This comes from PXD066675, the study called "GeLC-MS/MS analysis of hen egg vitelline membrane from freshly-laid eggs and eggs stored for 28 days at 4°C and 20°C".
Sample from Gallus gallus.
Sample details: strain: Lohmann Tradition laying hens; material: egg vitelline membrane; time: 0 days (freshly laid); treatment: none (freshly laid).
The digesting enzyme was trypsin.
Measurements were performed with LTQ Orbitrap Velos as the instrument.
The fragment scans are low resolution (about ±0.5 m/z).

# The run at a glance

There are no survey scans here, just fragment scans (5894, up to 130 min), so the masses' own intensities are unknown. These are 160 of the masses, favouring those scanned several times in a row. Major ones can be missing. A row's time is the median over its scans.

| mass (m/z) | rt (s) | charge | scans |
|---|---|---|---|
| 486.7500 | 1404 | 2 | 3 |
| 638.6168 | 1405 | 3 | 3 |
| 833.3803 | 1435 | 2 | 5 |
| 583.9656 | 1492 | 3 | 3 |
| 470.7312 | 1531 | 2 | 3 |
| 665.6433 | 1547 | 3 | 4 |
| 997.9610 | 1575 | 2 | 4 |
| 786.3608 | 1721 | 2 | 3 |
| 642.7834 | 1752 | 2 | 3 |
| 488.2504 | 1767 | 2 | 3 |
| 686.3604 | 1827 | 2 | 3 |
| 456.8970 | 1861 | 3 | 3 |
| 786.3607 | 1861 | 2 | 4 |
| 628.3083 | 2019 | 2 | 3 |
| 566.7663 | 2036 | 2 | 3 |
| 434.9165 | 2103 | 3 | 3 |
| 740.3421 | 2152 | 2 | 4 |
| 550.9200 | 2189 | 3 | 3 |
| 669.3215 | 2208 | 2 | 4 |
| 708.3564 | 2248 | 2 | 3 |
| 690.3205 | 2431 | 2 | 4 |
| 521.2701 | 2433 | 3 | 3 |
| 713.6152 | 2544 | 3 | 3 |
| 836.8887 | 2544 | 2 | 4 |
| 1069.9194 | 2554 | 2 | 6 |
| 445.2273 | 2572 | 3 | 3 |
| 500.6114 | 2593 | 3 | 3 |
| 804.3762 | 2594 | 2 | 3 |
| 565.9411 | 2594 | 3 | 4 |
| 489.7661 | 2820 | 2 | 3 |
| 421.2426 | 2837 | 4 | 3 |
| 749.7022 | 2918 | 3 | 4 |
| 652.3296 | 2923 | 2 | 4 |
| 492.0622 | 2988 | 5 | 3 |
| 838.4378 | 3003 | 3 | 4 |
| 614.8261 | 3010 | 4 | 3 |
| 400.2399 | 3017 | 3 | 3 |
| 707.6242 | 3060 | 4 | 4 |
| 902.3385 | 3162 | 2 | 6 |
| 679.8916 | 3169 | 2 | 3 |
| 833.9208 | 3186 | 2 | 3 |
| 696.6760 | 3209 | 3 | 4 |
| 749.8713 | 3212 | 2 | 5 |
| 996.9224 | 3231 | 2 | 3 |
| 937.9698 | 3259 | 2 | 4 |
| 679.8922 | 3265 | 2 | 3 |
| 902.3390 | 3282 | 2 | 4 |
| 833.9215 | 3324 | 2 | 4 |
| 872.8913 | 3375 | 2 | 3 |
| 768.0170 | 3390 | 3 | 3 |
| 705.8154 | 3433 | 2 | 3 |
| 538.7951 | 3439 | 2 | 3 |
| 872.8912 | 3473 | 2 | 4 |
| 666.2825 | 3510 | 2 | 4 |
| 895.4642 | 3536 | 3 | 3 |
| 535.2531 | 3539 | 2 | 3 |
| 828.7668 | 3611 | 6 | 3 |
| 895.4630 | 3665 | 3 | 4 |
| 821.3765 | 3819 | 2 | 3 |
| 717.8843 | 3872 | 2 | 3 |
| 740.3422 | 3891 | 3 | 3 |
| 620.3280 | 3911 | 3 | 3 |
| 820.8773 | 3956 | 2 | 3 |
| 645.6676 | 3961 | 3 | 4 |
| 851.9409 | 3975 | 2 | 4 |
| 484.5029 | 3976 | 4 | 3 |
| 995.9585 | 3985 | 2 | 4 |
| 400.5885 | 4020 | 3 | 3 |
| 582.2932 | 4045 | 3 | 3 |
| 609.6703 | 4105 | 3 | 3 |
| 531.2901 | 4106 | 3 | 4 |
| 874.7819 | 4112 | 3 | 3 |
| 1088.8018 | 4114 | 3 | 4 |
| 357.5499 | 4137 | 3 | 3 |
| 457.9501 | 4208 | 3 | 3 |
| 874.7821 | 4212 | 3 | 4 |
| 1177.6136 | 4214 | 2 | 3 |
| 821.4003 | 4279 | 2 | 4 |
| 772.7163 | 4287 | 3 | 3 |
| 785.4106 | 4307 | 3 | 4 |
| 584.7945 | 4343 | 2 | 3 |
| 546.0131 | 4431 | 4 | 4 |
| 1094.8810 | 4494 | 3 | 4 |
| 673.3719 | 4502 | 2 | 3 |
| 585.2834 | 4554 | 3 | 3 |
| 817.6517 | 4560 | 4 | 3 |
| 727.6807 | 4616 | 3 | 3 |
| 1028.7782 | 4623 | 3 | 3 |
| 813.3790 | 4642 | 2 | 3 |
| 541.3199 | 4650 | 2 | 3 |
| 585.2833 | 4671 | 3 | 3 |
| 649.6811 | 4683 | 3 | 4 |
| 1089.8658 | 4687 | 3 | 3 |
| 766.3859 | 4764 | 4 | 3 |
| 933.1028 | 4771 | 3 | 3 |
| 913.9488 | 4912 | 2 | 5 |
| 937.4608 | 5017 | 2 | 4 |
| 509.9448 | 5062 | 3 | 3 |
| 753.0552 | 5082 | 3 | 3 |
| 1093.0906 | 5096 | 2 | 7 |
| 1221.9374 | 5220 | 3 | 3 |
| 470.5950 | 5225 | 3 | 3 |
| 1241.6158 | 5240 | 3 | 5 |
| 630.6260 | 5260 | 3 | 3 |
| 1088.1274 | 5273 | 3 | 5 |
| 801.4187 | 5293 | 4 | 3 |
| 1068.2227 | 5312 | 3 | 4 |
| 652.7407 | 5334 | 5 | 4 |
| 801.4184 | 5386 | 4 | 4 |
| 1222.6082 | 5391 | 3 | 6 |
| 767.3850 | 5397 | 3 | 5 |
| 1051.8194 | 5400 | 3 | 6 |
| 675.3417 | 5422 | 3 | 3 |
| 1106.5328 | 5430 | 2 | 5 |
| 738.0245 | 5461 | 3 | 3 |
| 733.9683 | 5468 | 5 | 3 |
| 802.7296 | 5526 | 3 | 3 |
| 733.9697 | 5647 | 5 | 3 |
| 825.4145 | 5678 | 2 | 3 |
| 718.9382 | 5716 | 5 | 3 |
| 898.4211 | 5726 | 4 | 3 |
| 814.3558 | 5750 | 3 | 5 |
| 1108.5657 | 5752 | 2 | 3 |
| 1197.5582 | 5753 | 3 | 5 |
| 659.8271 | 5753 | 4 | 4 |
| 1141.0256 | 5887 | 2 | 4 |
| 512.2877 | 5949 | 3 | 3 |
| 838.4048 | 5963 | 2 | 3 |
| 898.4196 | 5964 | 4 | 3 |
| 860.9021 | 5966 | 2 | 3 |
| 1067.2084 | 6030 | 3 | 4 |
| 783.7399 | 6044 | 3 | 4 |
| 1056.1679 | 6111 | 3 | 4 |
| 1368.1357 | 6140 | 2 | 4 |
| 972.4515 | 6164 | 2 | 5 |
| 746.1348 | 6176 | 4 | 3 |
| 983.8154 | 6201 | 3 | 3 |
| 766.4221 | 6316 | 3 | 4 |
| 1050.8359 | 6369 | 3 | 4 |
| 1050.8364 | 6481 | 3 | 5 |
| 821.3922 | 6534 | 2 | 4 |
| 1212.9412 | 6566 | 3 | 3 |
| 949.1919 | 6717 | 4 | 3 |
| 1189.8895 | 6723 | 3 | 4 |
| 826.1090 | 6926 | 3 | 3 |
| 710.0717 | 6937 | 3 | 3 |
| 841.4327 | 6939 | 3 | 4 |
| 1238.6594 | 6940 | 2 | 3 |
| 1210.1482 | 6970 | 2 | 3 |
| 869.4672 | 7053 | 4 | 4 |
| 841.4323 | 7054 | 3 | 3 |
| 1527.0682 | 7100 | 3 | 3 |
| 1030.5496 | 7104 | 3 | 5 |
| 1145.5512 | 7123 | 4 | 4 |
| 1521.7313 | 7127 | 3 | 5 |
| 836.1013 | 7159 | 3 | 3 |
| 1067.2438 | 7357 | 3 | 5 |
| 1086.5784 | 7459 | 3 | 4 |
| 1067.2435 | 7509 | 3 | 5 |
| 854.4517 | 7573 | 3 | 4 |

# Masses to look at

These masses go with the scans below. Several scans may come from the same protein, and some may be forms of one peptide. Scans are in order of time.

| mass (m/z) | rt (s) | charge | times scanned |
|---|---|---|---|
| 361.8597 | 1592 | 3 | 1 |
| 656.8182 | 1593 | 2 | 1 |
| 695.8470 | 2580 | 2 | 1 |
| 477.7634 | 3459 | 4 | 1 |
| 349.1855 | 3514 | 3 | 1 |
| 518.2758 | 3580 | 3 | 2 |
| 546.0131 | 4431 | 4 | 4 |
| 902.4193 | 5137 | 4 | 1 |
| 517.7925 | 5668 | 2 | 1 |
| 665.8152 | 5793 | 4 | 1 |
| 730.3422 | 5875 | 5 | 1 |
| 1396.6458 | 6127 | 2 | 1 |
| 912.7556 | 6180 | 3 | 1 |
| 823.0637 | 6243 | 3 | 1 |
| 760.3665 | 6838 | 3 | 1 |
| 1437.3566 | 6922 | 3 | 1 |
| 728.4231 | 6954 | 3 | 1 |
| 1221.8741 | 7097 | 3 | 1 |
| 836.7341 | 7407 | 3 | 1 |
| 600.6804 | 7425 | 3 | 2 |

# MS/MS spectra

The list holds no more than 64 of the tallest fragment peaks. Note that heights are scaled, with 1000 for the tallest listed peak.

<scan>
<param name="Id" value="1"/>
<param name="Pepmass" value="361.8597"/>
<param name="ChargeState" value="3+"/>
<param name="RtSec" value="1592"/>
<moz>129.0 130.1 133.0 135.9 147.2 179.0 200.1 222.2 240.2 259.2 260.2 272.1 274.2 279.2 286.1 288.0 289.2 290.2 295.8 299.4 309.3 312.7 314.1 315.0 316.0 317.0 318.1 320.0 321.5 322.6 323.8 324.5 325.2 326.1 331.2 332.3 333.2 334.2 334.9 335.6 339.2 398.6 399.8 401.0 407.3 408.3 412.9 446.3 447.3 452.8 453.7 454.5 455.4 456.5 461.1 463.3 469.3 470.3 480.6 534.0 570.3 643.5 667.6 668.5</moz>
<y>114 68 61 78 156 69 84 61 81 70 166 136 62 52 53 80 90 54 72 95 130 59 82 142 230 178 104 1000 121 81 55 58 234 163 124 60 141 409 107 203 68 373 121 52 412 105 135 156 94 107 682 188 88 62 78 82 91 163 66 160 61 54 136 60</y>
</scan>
Top hit: C(+57.02)QKPYFLK
Confidence: confident
Runners-up: none found
Protein: Slit homolog 2 protein (SLIT2, A0A8V0Y6V4)
Interpreted peaks: 133.0: a1, 147.2: y1, 260.2: y2, 272.1: b2-NH3, 289.2: b2, 334.2: y5++, 339.2: b5++, 398.6: y6++, 407.3: y3, 408.3: y3 13C, 412.9: b6++, 469.3: b7++, 570.3: y4, 667.6: y5, 668.5: y5 13C

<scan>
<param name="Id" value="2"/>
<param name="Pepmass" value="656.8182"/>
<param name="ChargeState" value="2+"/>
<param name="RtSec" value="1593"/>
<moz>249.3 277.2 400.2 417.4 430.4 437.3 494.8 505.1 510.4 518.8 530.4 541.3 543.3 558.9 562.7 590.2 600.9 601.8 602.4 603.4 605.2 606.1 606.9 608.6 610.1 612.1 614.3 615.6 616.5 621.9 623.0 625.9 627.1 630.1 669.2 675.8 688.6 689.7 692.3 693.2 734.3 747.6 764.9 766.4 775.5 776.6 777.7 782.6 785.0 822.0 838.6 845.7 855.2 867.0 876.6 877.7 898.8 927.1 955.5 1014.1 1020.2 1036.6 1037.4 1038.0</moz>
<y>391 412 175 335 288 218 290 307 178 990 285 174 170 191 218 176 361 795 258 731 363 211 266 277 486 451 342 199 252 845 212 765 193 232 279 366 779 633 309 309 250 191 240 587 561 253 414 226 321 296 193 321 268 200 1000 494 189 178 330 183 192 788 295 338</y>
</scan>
Top hit: YIC(+57.02)TSSAIQNR
Confidence: confident
Runners-up: none found
Protein: ATP-citrate synthase (RCJMB04_6f14, Q5F3V2)
Interpreted peaks: 249.3: a2, 277.2: b2, 417.4: y3, 437.3: b3, 510.4: a4, 518.8: y9++, 530.4: y4, 688.6: y6, 775.5: y7, 776.6: y7 13C, 876.6: y8, 877.7: y8 13C, 1036.6: y9

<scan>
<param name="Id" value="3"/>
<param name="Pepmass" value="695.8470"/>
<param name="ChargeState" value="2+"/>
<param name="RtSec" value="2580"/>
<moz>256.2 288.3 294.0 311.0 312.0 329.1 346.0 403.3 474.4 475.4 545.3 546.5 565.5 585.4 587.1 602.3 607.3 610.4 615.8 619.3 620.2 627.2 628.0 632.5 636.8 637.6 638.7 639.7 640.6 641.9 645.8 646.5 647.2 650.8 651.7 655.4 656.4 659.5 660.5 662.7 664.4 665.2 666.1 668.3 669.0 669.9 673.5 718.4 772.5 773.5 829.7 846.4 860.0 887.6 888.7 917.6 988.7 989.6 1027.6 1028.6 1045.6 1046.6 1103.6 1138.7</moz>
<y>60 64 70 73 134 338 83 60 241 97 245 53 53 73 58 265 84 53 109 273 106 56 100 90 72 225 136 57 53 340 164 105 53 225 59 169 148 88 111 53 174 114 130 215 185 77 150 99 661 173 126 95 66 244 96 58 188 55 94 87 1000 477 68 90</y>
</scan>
Top hit: (+57.02)-C(+57.02)KGTDVQAWIR
Confidence: possible
Runners-up: C(+57.02)K(+57.02)GTDVQAWIR (unlikely)
Too few site-determining ions to place the modification firmly.
Protein: Lysozyme C (LYZ, P00698), if the peptide is right
Interpreted peaks (top candidate): 288.3: y2, 329.1: b2-NH3, 403.3: b3, 474.4: y3, 475.4: y3 13C, 545.3: y4, 546.5: y4 13C, 602.3: b5-NH3, 619.3: b5, 620.2: b5 13C, 673.5: y5, 718.4: b6, 772.5: y6, 773.5: y6 13C, 846.4: b7, 887.6: y7, 888.7: y7 13C, 917.6: b8, 988.7: y8, 989.6: y8 13C, 1027.6: y9-H2O, 1045.6: y9, 1046.6: y9 13C, 1103.6: b9

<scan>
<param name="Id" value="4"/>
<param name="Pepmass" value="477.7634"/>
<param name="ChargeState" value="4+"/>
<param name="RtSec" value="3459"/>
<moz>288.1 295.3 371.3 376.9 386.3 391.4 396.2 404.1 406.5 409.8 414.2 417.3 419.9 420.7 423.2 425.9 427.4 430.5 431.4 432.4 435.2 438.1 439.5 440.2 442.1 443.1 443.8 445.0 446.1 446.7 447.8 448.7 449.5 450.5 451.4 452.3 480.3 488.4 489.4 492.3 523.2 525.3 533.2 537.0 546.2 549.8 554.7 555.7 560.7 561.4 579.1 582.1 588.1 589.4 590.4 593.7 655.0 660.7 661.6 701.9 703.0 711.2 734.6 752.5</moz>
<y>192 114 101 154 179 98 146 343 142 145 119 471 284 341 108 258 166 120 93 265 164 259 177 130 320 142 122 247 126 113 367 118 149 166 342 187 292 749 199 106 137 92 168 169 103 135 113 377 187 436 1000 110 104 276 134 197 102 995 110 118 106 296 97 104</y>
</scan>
Top hit: LNKIPDHIPQYTAELR
Confidence: confident
Runners-up: none found
Protein: Slit homolog 2 protein (SLIT2, A0A8V0Y6V4)
Interpreted peaks: 288.1: y2, 417.3: y3, 451.4: b4-H2O, 488.4: y4, 561.4: y14+++, 579.1: b10++, 589.4: y5, 590.4: y5 13C, 660.7: b11++, 752.5: y6

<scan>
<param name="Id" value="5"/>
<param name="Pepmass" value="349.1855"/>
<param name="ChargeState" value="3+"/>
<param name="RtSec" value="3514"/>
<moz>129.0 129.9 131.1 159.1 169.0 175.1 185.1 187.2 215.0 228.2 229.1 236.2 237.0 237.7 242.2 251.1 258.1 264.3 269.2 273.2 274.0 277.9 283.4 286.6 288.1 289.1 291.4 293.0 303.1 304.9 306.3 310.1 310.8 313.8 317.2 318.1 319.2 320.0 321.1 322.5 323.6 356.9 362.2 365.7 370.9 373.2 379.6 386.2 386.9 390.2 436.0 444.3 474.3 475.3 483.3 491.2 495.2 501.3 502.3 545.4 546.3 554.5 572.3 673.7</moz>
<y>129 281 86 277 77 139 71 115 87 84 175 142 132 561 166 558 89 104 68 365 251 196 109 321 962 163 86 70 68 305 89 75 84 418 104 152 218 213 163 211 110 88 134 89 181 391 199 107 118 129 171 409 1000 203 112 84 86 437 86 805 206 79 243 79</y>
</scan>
Top hit: GTDVQAWIR
Confidence: confident
Runners-up: none found
Protein: Lysozyme C (LYZ, P00698)
Interpreted peaks: 175.1: y1, 187.2: b4++, 237.7: y3++, 251.1: b5++, 273.2: y4++, 286.6: b6++, 288.1: y2, 373.2: b4, 379.6: b7++, 386.9: y6++, 444.3: y7++, 474.3: y3, 475.3: y3 13C, 501.3: b5, 502.3: b5 13C, 545.4: y4, 546.3: y4 13C, 572.3: b6

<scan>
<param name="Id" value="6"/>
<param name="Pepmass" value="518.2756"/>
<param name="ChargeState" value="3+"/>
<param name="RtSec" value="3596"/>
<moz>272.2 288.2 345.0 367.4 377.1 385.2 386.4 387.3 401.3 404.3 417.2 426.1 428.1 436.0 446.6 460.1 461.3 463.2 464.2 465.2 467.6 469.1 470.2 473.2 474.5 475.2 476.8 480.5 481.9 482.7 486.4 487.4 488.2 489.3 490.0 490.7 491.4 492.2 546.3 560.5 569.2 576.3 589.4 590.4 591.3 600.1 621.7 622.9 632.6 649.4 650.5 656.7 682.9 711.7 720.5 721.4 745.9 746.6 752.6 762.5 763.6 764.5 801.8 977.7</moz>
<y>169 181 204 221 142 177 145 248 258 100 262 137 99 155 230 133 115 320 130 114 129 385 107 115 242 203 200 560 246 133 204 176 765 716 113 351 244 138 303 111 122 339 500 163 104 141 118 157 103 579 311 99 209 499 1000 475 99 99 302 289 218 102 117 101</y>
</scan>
Against scan 4, the neutral mass is about 355.22 Da lighter. Shared peaks include scan 4's y2, y3, y4, y5 and y6. Moved by the same mass, divided by the ion's charge: scan 4's b10++ to 401.3 (b7++ here).
Top hit: IPDHIPQYTAELR
Confidence: confident
Runners-up: none found
Protein: Slit homolog 2 protein (SLIT2, A0A8V0Y6V4)
Interpreted peaks: 288.2: y2, 377.1: y6++, 401.3: b7++, 417.2: y3, 463.2: b4, 464.2: b4 13C, 488.2: y4, 576.3: b5, 589.4: y5, 590.4: y5 13C, 720.5: y12++, 752.6: y6

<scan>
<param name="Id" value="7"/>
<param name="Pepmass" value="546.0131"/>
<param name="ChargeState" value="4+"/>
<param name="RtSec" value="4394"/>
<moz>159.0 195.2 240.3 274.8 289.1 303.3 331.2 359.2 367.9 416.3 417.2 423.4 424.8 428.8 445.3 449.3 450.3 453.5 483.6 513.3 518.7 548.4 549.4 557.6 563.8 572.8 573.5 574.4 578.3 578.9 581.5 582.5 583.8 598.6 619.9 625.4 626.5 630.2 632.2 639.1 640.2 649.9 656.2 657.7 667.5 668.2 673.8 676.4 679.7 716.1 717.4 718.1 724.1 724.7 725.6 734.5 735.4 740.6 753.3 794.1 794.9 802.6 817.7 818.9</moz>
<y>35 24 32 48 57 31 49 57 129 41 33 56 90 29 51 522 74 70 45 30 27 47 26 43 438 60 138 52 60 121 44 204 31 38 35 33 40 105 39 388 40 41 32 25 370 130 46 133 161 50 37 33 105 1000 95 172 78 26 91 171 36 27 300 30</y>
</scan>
Top hit: HGLDNYRGYSLGNWVC(+57.02)AAK
Confidence: confident
Runners-up: none found
Protein: Lysozyme C (LYZ, P00698)
Interpreted peaks: 159.0: immonium W, 195.2: b2, 289.1: y3, 367.9: y6++, 424.8: y7++, 449.3: y4, 450.3: y4 13C, 548.4: y5, 573.5: b10-H2O++, 582.5: b10++, 630.2: b11-H2O++ or b11-NH3++, 639.1: b11++, 667.5: b12++, 724.7: b13++, 734.5: y6, 735.4: y6 13C, 817.7: b14++

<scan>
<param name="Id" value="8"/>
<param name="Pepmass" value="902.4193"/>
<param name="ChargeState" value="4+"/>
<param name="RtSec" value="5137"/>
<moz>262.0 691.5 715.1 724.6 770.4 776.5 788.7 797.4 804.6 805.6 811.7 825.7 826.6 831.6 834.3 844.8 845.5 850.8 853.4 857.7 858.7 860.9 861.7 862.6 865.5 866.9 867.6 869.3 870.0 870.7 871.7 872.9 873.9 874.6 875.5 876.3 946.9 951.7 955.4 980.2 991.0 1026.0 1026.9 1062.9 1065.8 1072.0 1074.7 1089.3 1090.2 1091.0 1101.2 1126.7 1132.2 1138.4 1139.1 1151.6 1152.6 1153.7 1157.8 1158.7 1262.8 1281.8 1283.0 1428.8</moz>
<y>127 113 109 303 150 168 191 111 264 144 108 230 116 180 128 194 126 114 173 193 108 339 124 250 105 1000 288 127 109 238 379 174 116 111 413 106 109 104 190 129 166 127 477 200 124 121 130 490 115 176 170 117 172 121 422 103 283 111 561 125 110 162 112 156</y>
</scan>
Top hit: none found

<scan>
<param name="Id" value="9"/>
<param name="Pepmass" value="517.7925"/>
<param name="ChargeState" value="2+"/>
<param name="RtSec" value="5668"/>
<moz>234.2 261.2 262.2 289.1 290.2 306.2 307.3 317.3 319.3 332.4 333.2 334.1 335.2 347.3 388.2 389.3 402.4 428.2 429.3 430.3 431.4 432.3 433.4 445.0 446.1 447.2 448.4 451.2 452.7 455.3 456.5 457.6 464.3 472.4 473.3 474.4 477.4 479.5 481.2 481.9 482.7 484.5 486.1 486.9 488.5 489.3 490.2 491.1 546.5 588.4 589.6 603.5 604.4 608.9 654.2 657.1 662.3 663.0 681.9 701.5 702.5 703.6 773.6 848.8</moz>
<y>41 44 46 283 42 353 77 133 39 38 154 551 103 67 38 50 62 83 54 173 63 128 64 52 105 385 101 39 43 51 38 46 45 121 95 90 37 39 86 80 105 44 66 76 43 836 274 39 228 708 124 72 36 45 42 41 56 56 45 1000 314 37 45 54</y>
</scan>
Top hit: WFLVGVASR
Confidence: confident
Runners-up: none found
Protein: Complement C8 gamma chain (C8G, A0A8V1A8R6)
Interpreted peaks: 262.2: y2, 306.2: a2, 333.2: y3, 334.1: b2, 430.3: b3-NH3, 431.4: b3-NH3 13C, 432.3: y4, 447.2: b3, 448.4: b3 13C, 472.4: y5-NH3, 489.3: y5, 490.2: y5 13C, 546.5: b4, 588.4: y6, 589.6: y6 13C, 603.5: b5, 604.4: b5 13C, 701.5: y7, 773.6: b7

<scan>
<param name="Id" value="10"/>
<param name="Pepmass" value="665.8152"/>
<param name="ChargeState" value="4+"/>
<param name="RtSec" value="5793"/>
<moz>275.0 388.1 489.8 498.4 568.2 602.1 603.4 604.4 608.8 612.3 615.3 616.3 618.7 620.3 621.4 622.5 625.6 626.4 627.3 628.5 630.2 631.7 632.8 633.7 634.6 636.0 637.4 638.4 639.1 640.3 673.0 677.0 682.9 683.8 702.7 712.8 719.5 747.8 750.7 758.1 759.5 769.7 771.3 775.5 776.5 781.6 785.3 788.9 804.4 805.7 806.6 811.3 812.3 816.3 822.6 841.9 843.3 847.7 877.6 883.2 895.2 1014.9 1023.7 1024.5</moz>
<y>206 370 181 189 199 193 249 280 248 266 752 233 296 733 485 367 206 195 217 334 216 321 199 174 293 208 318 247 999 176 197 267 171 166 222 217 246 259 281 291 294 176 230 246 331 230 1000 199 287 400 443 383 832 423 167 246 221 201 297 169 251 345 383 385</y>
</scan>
Top hit: NLC(+57.02)NIPC(+57.02)SALLSSDITASVNC(+57.02)AKK with an aluminium ion in place of three protons (+23.958 Da) (unlocalised)
Confidence: probable
Runners-up: none found
Protein: Lysozyme C (LYZ, P00698)
Interpreted peaks: 388.1: b3, 489.8: y9++, 568.2: y16+++, 615.3: b5, 616.3: b5 13C, 620.3: y5, 682.9: y19+++, 702.7: y13++, 719.5: y6, 759.5: y14++, 776.5: b14-H2O++, 785.3: b14++, 806.6: y7, 816.3: y15++, 841.9: b15++, 877.6: y8, 895.2: y17++, 1023.7: y19++

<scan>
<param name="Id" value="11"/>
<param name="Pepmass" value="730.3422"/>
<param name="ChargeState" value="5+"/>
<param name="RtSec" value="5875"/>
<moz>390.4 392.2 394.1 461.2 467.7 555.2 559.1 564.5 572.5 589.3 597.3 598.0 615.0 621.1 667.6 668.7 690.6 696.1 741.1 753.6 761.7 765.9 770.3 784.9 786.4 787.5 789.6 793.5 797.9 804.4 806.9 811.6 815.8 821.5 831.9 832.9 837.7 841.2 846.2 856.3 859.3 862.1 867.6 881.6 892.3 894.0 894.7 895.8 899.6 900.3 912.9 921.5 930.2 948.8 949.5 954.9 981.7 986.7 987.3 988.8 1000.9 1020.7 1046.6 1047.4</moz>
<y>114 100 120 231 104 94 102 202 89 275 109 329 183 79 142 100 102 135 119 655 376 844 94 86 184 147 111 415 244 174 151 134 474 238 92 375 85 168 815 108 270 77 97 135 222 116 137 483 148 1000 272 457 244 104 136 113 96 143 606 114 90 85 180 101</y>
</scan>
Top hit: (+57.02)-HGLDNYRGYSLGNWVC(+57.02)AAKFESNFNTQATNR
Confidence: possible
Runners-up: HGLD(+57.02)NYRGYSLGNWVC(+57.02)AAKFESNFNTQATNR (unlikely); H(+57.02)GLDNYRGYSLGNWVC(+57.02)AAKFESNFNTQATNR (unlikely)
Too few site-determining ions to place the modification firmly.
Protein: Lysozyme C (LYZ, P00698), if the peptide is right
Interpreted peaks (top candidate): 461.2: y4, 589.3: y5, 667.6: b11++, 696.1: b12++, 753.6: y19+++, 804.4: y7, 832.9: b21+++, 846.2: b14++, 862.1: b22+++, 895.8: b15++, 930.2: y16++, 1046.6: b18++

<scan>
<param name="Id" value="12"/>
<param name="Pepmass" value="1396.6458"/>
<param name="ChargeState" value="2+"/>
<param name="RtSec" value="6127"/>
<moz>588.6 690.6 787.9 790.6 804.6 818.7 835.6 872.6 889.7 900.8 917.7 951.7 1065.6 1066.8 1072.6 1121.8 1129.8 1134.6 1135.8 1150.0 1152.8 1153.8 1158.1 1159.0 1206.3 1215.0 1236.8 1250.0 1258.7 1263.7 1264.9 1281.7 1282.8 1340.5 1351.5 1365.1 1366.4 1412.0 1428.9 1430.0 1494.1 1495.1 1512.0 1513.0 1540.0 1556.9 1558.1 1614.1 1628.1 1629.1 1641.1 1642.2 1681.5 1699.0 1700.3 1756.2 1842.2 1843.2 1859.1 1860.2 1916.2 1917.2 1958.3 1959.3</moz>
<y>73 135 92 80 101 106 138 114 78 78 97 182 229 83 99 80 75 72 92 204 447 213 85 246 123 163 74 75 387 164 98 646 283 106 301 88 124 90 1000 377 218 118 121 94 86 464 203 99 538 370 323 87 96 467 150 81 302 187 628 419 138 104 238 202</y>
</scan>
Top hit: (+57.02)-GYSLGNWVC(+57.02)AAKFESNFNTQATNR
Confidence: possible
Runners-up: none found
Protein: Lysozyme C (LYZ, P00698), if the peptide is right
Interpreted peaks: 690.6: y6, 804.6: y7, 818.7: b7-NH3, 835.6: b7, 917.7: b8-NH3, 951.7: y8, 1065.6: y9, 1072.6: y18++, 1129.8: y19++, 1134.6: y10-H2O, 1135.8: y10-NH3, 1152.8: y10, 1153.8: y10 13C, 1215.0: y21++, 1236.8: b11, 1263.7: y11-H2O, 1281.7: y11, 1282.8: y11 13C, 1365.1: b12, 1412.0: y12-NH3, 1428.9: y12, 1430.0: y12 13C, 1512.0: b13, 1513.0: b13 13C, 1540.0: y13-NH3, 1556.9: y13, 1558.1: y13 13C, 1628.1: y14, 1629.1: y14 13C, 1641.1: b14, 1642.2: b14 13C, 1699.0: y15, 1842.2: b16, 1843.2: b16 13C, 1859.1: y16, 1860.2: y16 13C, 1958.3: y17, 1959.3: y17 13C

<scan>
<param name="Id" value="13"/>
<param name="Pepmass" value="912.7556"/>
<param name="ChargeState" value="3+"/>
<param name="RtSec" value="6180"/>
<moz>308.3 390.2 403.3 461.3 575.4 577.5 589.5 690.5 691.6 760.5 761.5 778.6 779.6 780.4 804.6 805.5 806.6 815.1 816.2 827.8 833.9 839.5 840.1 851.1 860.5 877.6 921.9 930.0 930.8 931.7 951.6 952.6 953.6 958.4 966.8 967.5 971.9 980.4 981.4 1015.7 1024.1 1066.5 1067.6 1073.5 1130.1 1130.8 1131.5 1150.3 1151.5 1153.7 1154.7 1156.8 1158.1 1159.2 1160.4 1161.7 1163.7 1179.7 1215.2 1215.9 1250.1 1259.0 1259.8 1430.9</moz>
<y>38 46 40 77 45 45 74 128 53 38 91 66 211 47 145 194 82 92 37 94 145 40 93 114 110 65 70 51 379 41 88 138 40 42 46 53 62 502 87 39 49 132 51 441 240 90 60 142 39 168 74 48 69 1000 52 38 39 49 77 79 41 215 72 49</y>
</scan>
Top hit: GYSLGNWVC(+57.02)AAKFESN(+0.98)FNTQATNR
Confidence: possible
Runners-up: GYSLGNWVC(+57.02)AAKFESNFN(+0.98)TQATNR (unlikely)
Too few site-determining ions to place the modification firmly.
Protein: Lysozyme C (LYZ, P00698)
Interpreted peaks (top candidate): 308.3: b3, 461.3: y4, 575.4: b6-NH3, 577.5: y10++, 589.5: y5, 690.5: y6, 691.6: y6 13C, 760.5: b7-H2O, 761.5: b7-NH3, 778.6: b7, 779.6: y13++, 804.6: y7, 815.1: y14++, 860.5: b8-NH3, 877.6: b8, 930.8: y16++, 951.6: y8, 980.4: y17++, 1024.1: b18++, 1066.5: y9, 1067.6: y9 13C, 1153.7: y10, 1154.7: y10 13C, 1161.7: b11-H2O, 1179.7: b11, 1215.2: y21++, 1259.0: y22++

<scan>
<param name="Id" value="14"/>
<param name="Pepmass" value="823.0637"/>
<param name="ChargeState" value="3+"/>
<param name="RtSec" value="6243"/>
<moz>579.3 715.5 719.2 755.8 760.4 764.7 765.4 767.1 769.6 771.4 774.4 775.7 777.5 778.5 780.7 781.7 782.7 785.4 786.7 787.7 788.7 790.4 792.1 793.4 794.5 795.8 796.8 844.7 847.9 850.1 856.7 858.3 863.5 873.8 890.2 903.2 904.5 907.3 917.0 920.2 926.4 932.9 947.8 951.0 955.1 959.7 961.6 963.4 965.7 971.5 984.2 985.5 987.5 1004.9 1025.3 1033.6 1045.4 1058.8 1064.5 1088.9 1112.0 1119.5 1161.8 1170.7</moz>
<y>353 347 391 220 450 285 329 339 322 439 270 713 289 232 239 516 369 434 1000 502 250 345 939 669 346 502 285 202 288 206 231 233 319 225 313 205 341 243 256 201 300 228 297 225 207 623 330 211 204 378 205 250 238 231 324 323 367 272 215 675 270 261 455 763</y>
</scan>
Top hit: KYSFEC(+57.02)TDGSSFVDEIEKVVK
Confidence: confident
Runners-up: none found
Protein: Slit homolog 2 protein (SLIT2, A0A8V0Y6V4)
Interpreted peaks: 715.5: y6, 719.2: y13++, 780.7: y20+++, 844.7: y7, 907.3: y16++, 959.7: y8, 971.5: y17++, 1045.4: y18++, 1058.8: y9, 1088.9: y19++

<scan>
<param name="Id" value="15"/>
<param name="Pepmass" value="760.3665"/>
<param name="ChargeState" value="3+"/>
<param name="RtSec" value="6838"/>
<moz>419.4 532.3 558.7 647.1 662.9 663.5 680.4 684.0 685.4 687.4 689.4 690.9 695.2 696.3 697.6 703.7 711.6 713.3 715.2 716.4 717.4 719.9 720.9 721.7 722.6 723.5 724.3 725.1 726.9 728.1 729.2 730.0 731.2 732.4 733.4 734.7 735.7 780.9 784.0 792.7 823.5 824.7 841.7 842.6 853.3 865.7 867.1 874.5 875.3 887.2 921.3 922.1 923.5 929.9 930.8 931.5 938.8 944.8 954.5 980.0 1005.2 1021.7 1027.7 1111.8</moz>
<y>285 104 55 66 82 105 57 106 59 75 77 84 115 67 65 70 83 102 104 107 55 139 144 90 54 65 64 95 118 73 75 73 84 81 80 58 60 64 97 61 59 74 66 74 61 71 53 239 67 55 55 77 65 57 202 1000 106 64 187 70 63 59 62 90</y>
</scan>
Top hit: GTIYDYGALTIDGDEYIPFR
Confidence: probable
Runners-up: none found
Protein: Glutathione peroxidase (GPX3, A0A8V0YPR6)
Interpreted peaks: 419.4: y3, 532.3: y4, 663.5: y11++, 695.2: y5 or b6-H2O, 713.3: b6, 719.9: y12++, 784.0: y14++ or b15-H2O++, 874.5: b16++, 954.5: b9, 1111.8: y19++

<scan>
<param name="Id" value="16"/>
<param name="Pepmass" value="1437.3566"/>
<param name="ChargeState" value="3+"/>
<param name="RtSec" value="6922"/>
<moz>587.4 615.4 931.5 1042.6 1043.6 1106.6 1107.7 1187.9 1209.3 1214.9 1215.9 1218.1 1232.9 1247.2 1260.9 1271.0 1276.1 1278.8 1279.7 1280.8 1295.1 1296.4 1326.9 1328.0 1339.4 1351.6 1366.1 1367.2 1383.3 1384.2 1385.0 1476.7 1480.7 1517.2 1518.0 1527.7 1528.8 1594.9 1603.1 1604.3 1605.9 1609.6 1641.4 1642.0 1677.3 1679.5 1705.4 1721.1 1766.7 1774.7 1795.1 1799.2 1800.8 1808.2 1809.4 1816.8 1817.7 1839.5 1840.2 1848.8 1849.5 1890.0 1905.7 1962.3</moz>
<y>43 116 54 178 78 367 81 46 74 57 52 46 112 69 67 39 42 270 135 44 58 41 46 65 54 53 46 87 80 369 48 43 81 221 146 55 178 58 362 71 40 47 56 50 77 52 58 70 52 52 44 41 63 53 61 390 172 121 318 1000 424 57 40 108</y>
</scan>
Compared with scan 10, this peptide measures about 1649.82 Da heavier. Recurring here: that scan's b5. Shifted by that mass, divided by the ion's charge: scan 10's y19++ to 1848.8 (y34++ here), y19+++ to 1232.9 (y34+++ here).
Top hit: NLC(+57.02)NIPC(+57.02)SALLSSDITASVNC(+57.02)AKKIVSDGN(+0.98)GM(+15.99)NAWVAWR
Confidence: possible
Runners-up: NLC(+57.02)NIPC(+57.02)SALLSSDITASVNC(+57.02)AKKIVSDGN(+0.98)GMNAW(+15.99)VAWR (unlikely); NLC(+57.02)NIPC(+57.02)SALLSSDITASVNC(+57.02)AKKIVSDGN(+0.98)GMNAWVAW(+15.99)R (unlikely)
Too few site-determining ions to place the modification firmly.
Protein: Lysozyme C (LYZ, P00698)
Interpreted peaks (top candidate): 615.4: b5, 931.5: a8, 1106.6: y9, 1107.7: y9 13C, 1232.9: y34+++, 1276.1: y23++, 1278.8: y11, 1279.7: y11 13C, 1383.3: y25++, 1480.7: y13, 1517.2: b28++, 1528.8: b14-NH3, 1603.1: b30++, 1642.0: b15-NH3, 1839.5: y34-H2O++, 1848.8: y34++, 1962.3: y36++

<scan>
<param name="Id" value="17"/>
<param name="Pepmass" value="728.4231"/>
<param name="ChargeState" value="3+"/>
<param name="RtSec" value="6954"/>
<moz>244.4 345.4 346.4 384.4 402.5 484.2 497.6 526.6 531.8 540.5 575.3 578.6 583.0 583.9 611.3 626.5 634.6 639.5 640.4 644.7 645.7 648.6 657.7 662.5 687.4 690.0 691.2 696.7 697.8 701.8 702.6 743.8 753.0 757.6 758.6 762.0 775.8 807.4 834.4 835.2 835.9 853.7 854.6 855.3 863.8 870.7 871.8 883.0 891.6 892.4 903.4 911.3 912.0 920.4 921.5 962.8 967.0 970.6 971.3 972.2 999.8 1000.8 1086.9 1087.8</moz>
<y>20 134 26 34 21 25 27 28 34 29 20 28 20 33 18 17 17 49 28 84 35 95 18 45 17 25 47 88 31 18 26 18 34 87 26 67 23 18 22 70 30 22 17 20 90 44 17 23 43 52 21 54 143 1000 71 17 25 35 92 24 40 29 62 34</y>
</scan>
Top hit: LNRNNLQLLSELLFLGTPK
Confidence: confident
Runners-up: none found
Protein: Slit homolog 2 protein (SLIT2, A0A8V0Y6V4)
Interpreted peaks: 244.4: y2, 345.4: y3, 402.5: y4, 540.5: b9++, 583.9: b10++, 648.6: b11++, 662.5: y6, 757.6: y7-H2O, 853.7: b7, 870.7: y8-H2O, 871.8: y8-H2O 13C, 920.4: b16++

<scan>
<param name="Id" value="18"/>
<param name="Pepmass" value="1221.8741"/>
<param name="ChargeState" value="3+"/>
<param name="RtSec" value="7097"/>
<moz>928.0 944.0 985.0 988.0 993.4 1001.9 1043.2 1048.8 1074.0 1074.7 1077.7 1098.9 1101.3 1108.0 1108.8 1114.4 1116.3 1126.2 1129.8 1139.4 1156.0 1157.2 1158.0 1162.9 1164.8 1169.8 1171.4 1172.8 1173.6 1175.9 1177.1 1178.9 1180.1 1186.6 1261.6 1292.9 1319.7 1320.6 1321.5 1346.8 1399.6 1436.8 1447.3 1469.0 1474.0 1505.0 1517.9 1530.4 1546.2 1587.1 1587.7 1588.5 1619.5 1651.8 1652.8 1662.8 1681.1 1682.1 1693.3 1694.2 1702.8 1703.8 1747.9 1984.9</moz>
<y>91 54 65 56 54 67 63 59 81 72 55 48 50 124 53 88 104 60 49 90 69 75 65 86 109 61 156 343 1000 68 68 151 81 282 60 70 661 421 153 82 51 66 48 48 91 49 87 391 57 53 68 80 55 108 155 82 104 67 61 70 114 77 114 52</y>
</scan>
Top hit: AVGLSEDVTHYFPTYGFC(+57.02)DSADDFHILDETEL
Confidence: probable
Runners-up: none found
Protein: a variant or close relative of Complement C8 gamma chain (C8G, A0A8V1A8R6)
Interpreted peaks: 1172.8: b11, 1319.7: b12, 1320.6: b12 13C, 1346.8: y11, 1447.3: y24++, 1505.0: y13, 1517.9: b14, 1651.8: b29++, 1681.1: b15, 1682.1: b15 13C

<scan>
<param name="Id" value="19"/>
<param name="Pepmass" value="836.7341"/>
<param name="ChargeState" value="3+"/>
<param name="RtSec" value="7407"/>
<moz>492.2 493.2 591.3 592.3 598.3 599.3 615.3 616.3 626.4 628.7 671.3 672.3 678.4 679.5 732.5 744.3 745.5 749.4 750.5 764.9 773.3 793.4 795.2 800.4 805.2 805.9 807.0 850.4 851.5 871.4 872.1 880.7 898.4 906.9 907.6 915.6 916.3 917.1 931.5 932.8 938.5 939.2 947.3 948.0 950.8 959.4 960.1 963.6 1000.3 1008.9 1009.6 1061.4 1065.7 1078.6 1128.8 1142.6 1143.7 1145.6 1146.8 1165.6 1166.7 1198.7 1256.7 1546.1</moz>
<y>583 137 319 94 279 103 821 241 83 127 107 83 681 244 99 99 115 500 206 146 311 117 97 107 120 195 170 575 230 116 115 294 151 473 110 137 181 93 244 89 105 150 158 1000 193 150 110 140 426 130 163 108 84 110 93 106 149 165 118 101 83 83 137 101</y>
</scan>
Top hit: NLC(+57.02)NIPC(+57.02)SALLSSDITASVNC(+57.02)AK
Confidence: confident
Runners-up: none found
Protein: Lysozyme C (LYZ, P00698)
Interpreted peaks: 492.2: y4, 493.2: y4 13C, 591.3: y5, 592.3: y5 13C, 598.3: b5-NH3, 599.3: b5-NH3 13C, 615.3: b5, 616.3: b5 13C, 678.4: y6, 679.5: y6 13C, 749.4: y7, 750.5: y7 13C, 773.3: b14++, 850.4: y8, 851.5: y8 13C, 871.4: b16-H2O++, 880.7: b16++, 906.9: b17-H2O++, 916.3: b17++, 959.4: b8 or b18++, 963.6: y9, 1000.3: b19-H2O++, 1008.9: b19++, 1061.4: y20++ or y10-NH3, 1078.6: y10, 1143.7: b10, 1165.6: y11, 1166.7: y11 13C, 1256.7: b11

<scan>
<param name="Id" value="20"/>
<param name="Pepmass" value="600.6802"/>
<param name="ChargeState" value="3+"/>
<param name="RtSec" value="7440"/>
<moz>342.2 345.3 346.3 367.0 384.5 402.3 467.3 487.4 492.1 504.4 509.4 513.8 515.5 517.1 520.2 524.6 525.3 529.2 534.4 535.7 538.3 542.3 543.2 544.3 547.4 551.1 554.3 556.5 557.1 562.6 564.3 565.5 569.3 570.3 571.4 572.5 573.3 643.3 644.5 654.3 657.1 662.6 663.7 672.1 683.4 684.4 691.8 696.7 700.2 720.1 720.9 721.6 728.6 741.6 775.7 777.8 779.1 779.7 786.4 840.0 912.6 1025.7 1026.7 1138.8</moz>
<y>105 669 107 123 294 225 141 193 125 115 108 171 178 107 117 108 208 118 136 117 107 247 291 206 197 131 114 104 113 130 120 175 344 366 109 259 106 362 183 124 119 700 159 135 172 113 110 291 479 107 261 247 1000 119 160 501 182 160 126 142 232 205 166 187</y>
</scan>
Relative to scan 17, the neutral mass is about 383.23 Da lighter. The peaks in common include scan 17's y3, y4 and y6. Shifted by that mass, divided by the ion's charge: that scan's b16++ to 728.6 (b13++ here).
Top hit: NNLQLLSELLFLGTPK
Confidence: confident
Runners-up: none found
Protein: Slit homolog 2 protein (SLIT2, A0A8V0Y6V4)
Interpreted peaks: 342.2: b3, 345.3: y3, 402.3: y4, 509.4: y9++, 515.5: y5, 570.3: b10++, 643.3: b11++, 662.6: y6, 663.7: y6 13C, 700.2: b12++, 728.6: b13++, 775.7: y7, 912.6: b8, 1025.7: b9, 1026.7: b9 13C, 1138.8: b10

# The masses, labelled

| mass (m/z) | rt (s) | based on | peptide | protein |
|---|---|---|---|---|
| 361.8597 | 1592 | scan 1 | C(+57.02)QKPYFLK | SLIT2 |
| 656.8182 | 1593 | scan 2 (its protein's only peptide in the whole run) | YIC(+57.02)TSSAIQNR | ATP-citrate synthase (Q5F3V2) (rests on one peptide) |
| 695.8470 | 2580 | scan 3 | (+57.02)-C(+57.02)KGTDVQAWIR (uncertain) | LYZ, if the peptide is right |
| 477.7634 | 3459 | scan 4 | LNKIPDHIPQYTAELR | SLIT2 |
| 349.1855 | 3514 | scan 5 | GTDVQAWIR | LYZ |
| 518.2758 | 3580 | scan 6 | IPDHIPQYTAELR | SLIT2 |
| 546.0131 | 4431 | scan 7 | HGLDNYRGYSLGNWVC(+57.02)AAK | LYZ |
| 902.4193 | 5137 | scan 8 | unlabelled | - |
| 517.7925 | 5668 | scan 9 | WFLVGVASR | C8G |
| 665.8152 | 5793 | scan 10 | NLC(+57.02)NIPC(+57.02)SALLSSDITASVNC(+57.02)AKK with an aluminium ion in place of three protons (+23.958 Da); the site is not settled | LYZ |
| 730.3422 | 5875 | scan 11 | (+57.02)-HGLDNYRGYSLGNWVC(+57.02)AAKFESNFNTQATNR (only a guess) | LYZ, if the peptide is right |
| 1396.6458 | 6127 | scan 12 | (+57.02)-GYSLGNWVC(+57.02)AAKFESNFNTQATNR (uncertain) | LYZ, if the peptide is right |
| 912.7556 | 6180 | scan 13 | GYSLGNWVC(+57.02)AAKFESN(+0.98)FNTQATNR (site uncertain) | LYZ |
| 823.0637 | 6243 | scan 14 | KYSFEC(+57.02)TDGSSFVDEIEKVVK | SLIT2 |
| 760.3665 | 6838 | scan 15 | GTIYDYGALTIDGDEYIPFR | GPX3 |
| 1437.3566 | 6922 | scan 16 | NLC(+57.02)NIPC(+57.02)SALLSSDITASVNC(+57.02)AKKIVSDGN(+0.98)GM(+15.99)NAWVAWR (site uncertain) | LYZ |
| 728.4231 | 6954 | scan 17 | LNRNNLQLLSELLFLGTPK | SLIT2 |
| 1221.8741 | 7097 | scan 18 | AVGLSEDVTHYFPTYGFC(+57.02)DSADDFHILDETEL | a variant or close relative of C8G |
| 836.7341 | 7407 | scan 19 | NLC(+57.02)NIPC(+57.02)SALLSSDITASVNC(+57.02)AK | LYZ |
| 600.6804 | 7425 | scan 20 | NNLQLLSELLFLGTPK | SLIT2 |

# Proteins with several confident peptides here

- Scans 1, 4, 6, 14, 17 and 20: 6 peptides of Slit homolog 2 protein (SLIT2, A0A8V0Y6V4). These scans cover residues 109-127, 519-534, 686-693 and 1505-1525 of its 1533 residues.
- Scans 5, 7, 10, 13, 16 and 19: 6 peptides of Lysozyme C (LYZ, P00698). These scans cover residues 33-63, 92-130 and 135-143 of its 147 residues. Scans 3, 11 and 12 may belong here too.
- Scans 9 and 18: 2 peptides of Complement C8 gamma chain (C8G, A0A8V1A8R6) or of its close relatives.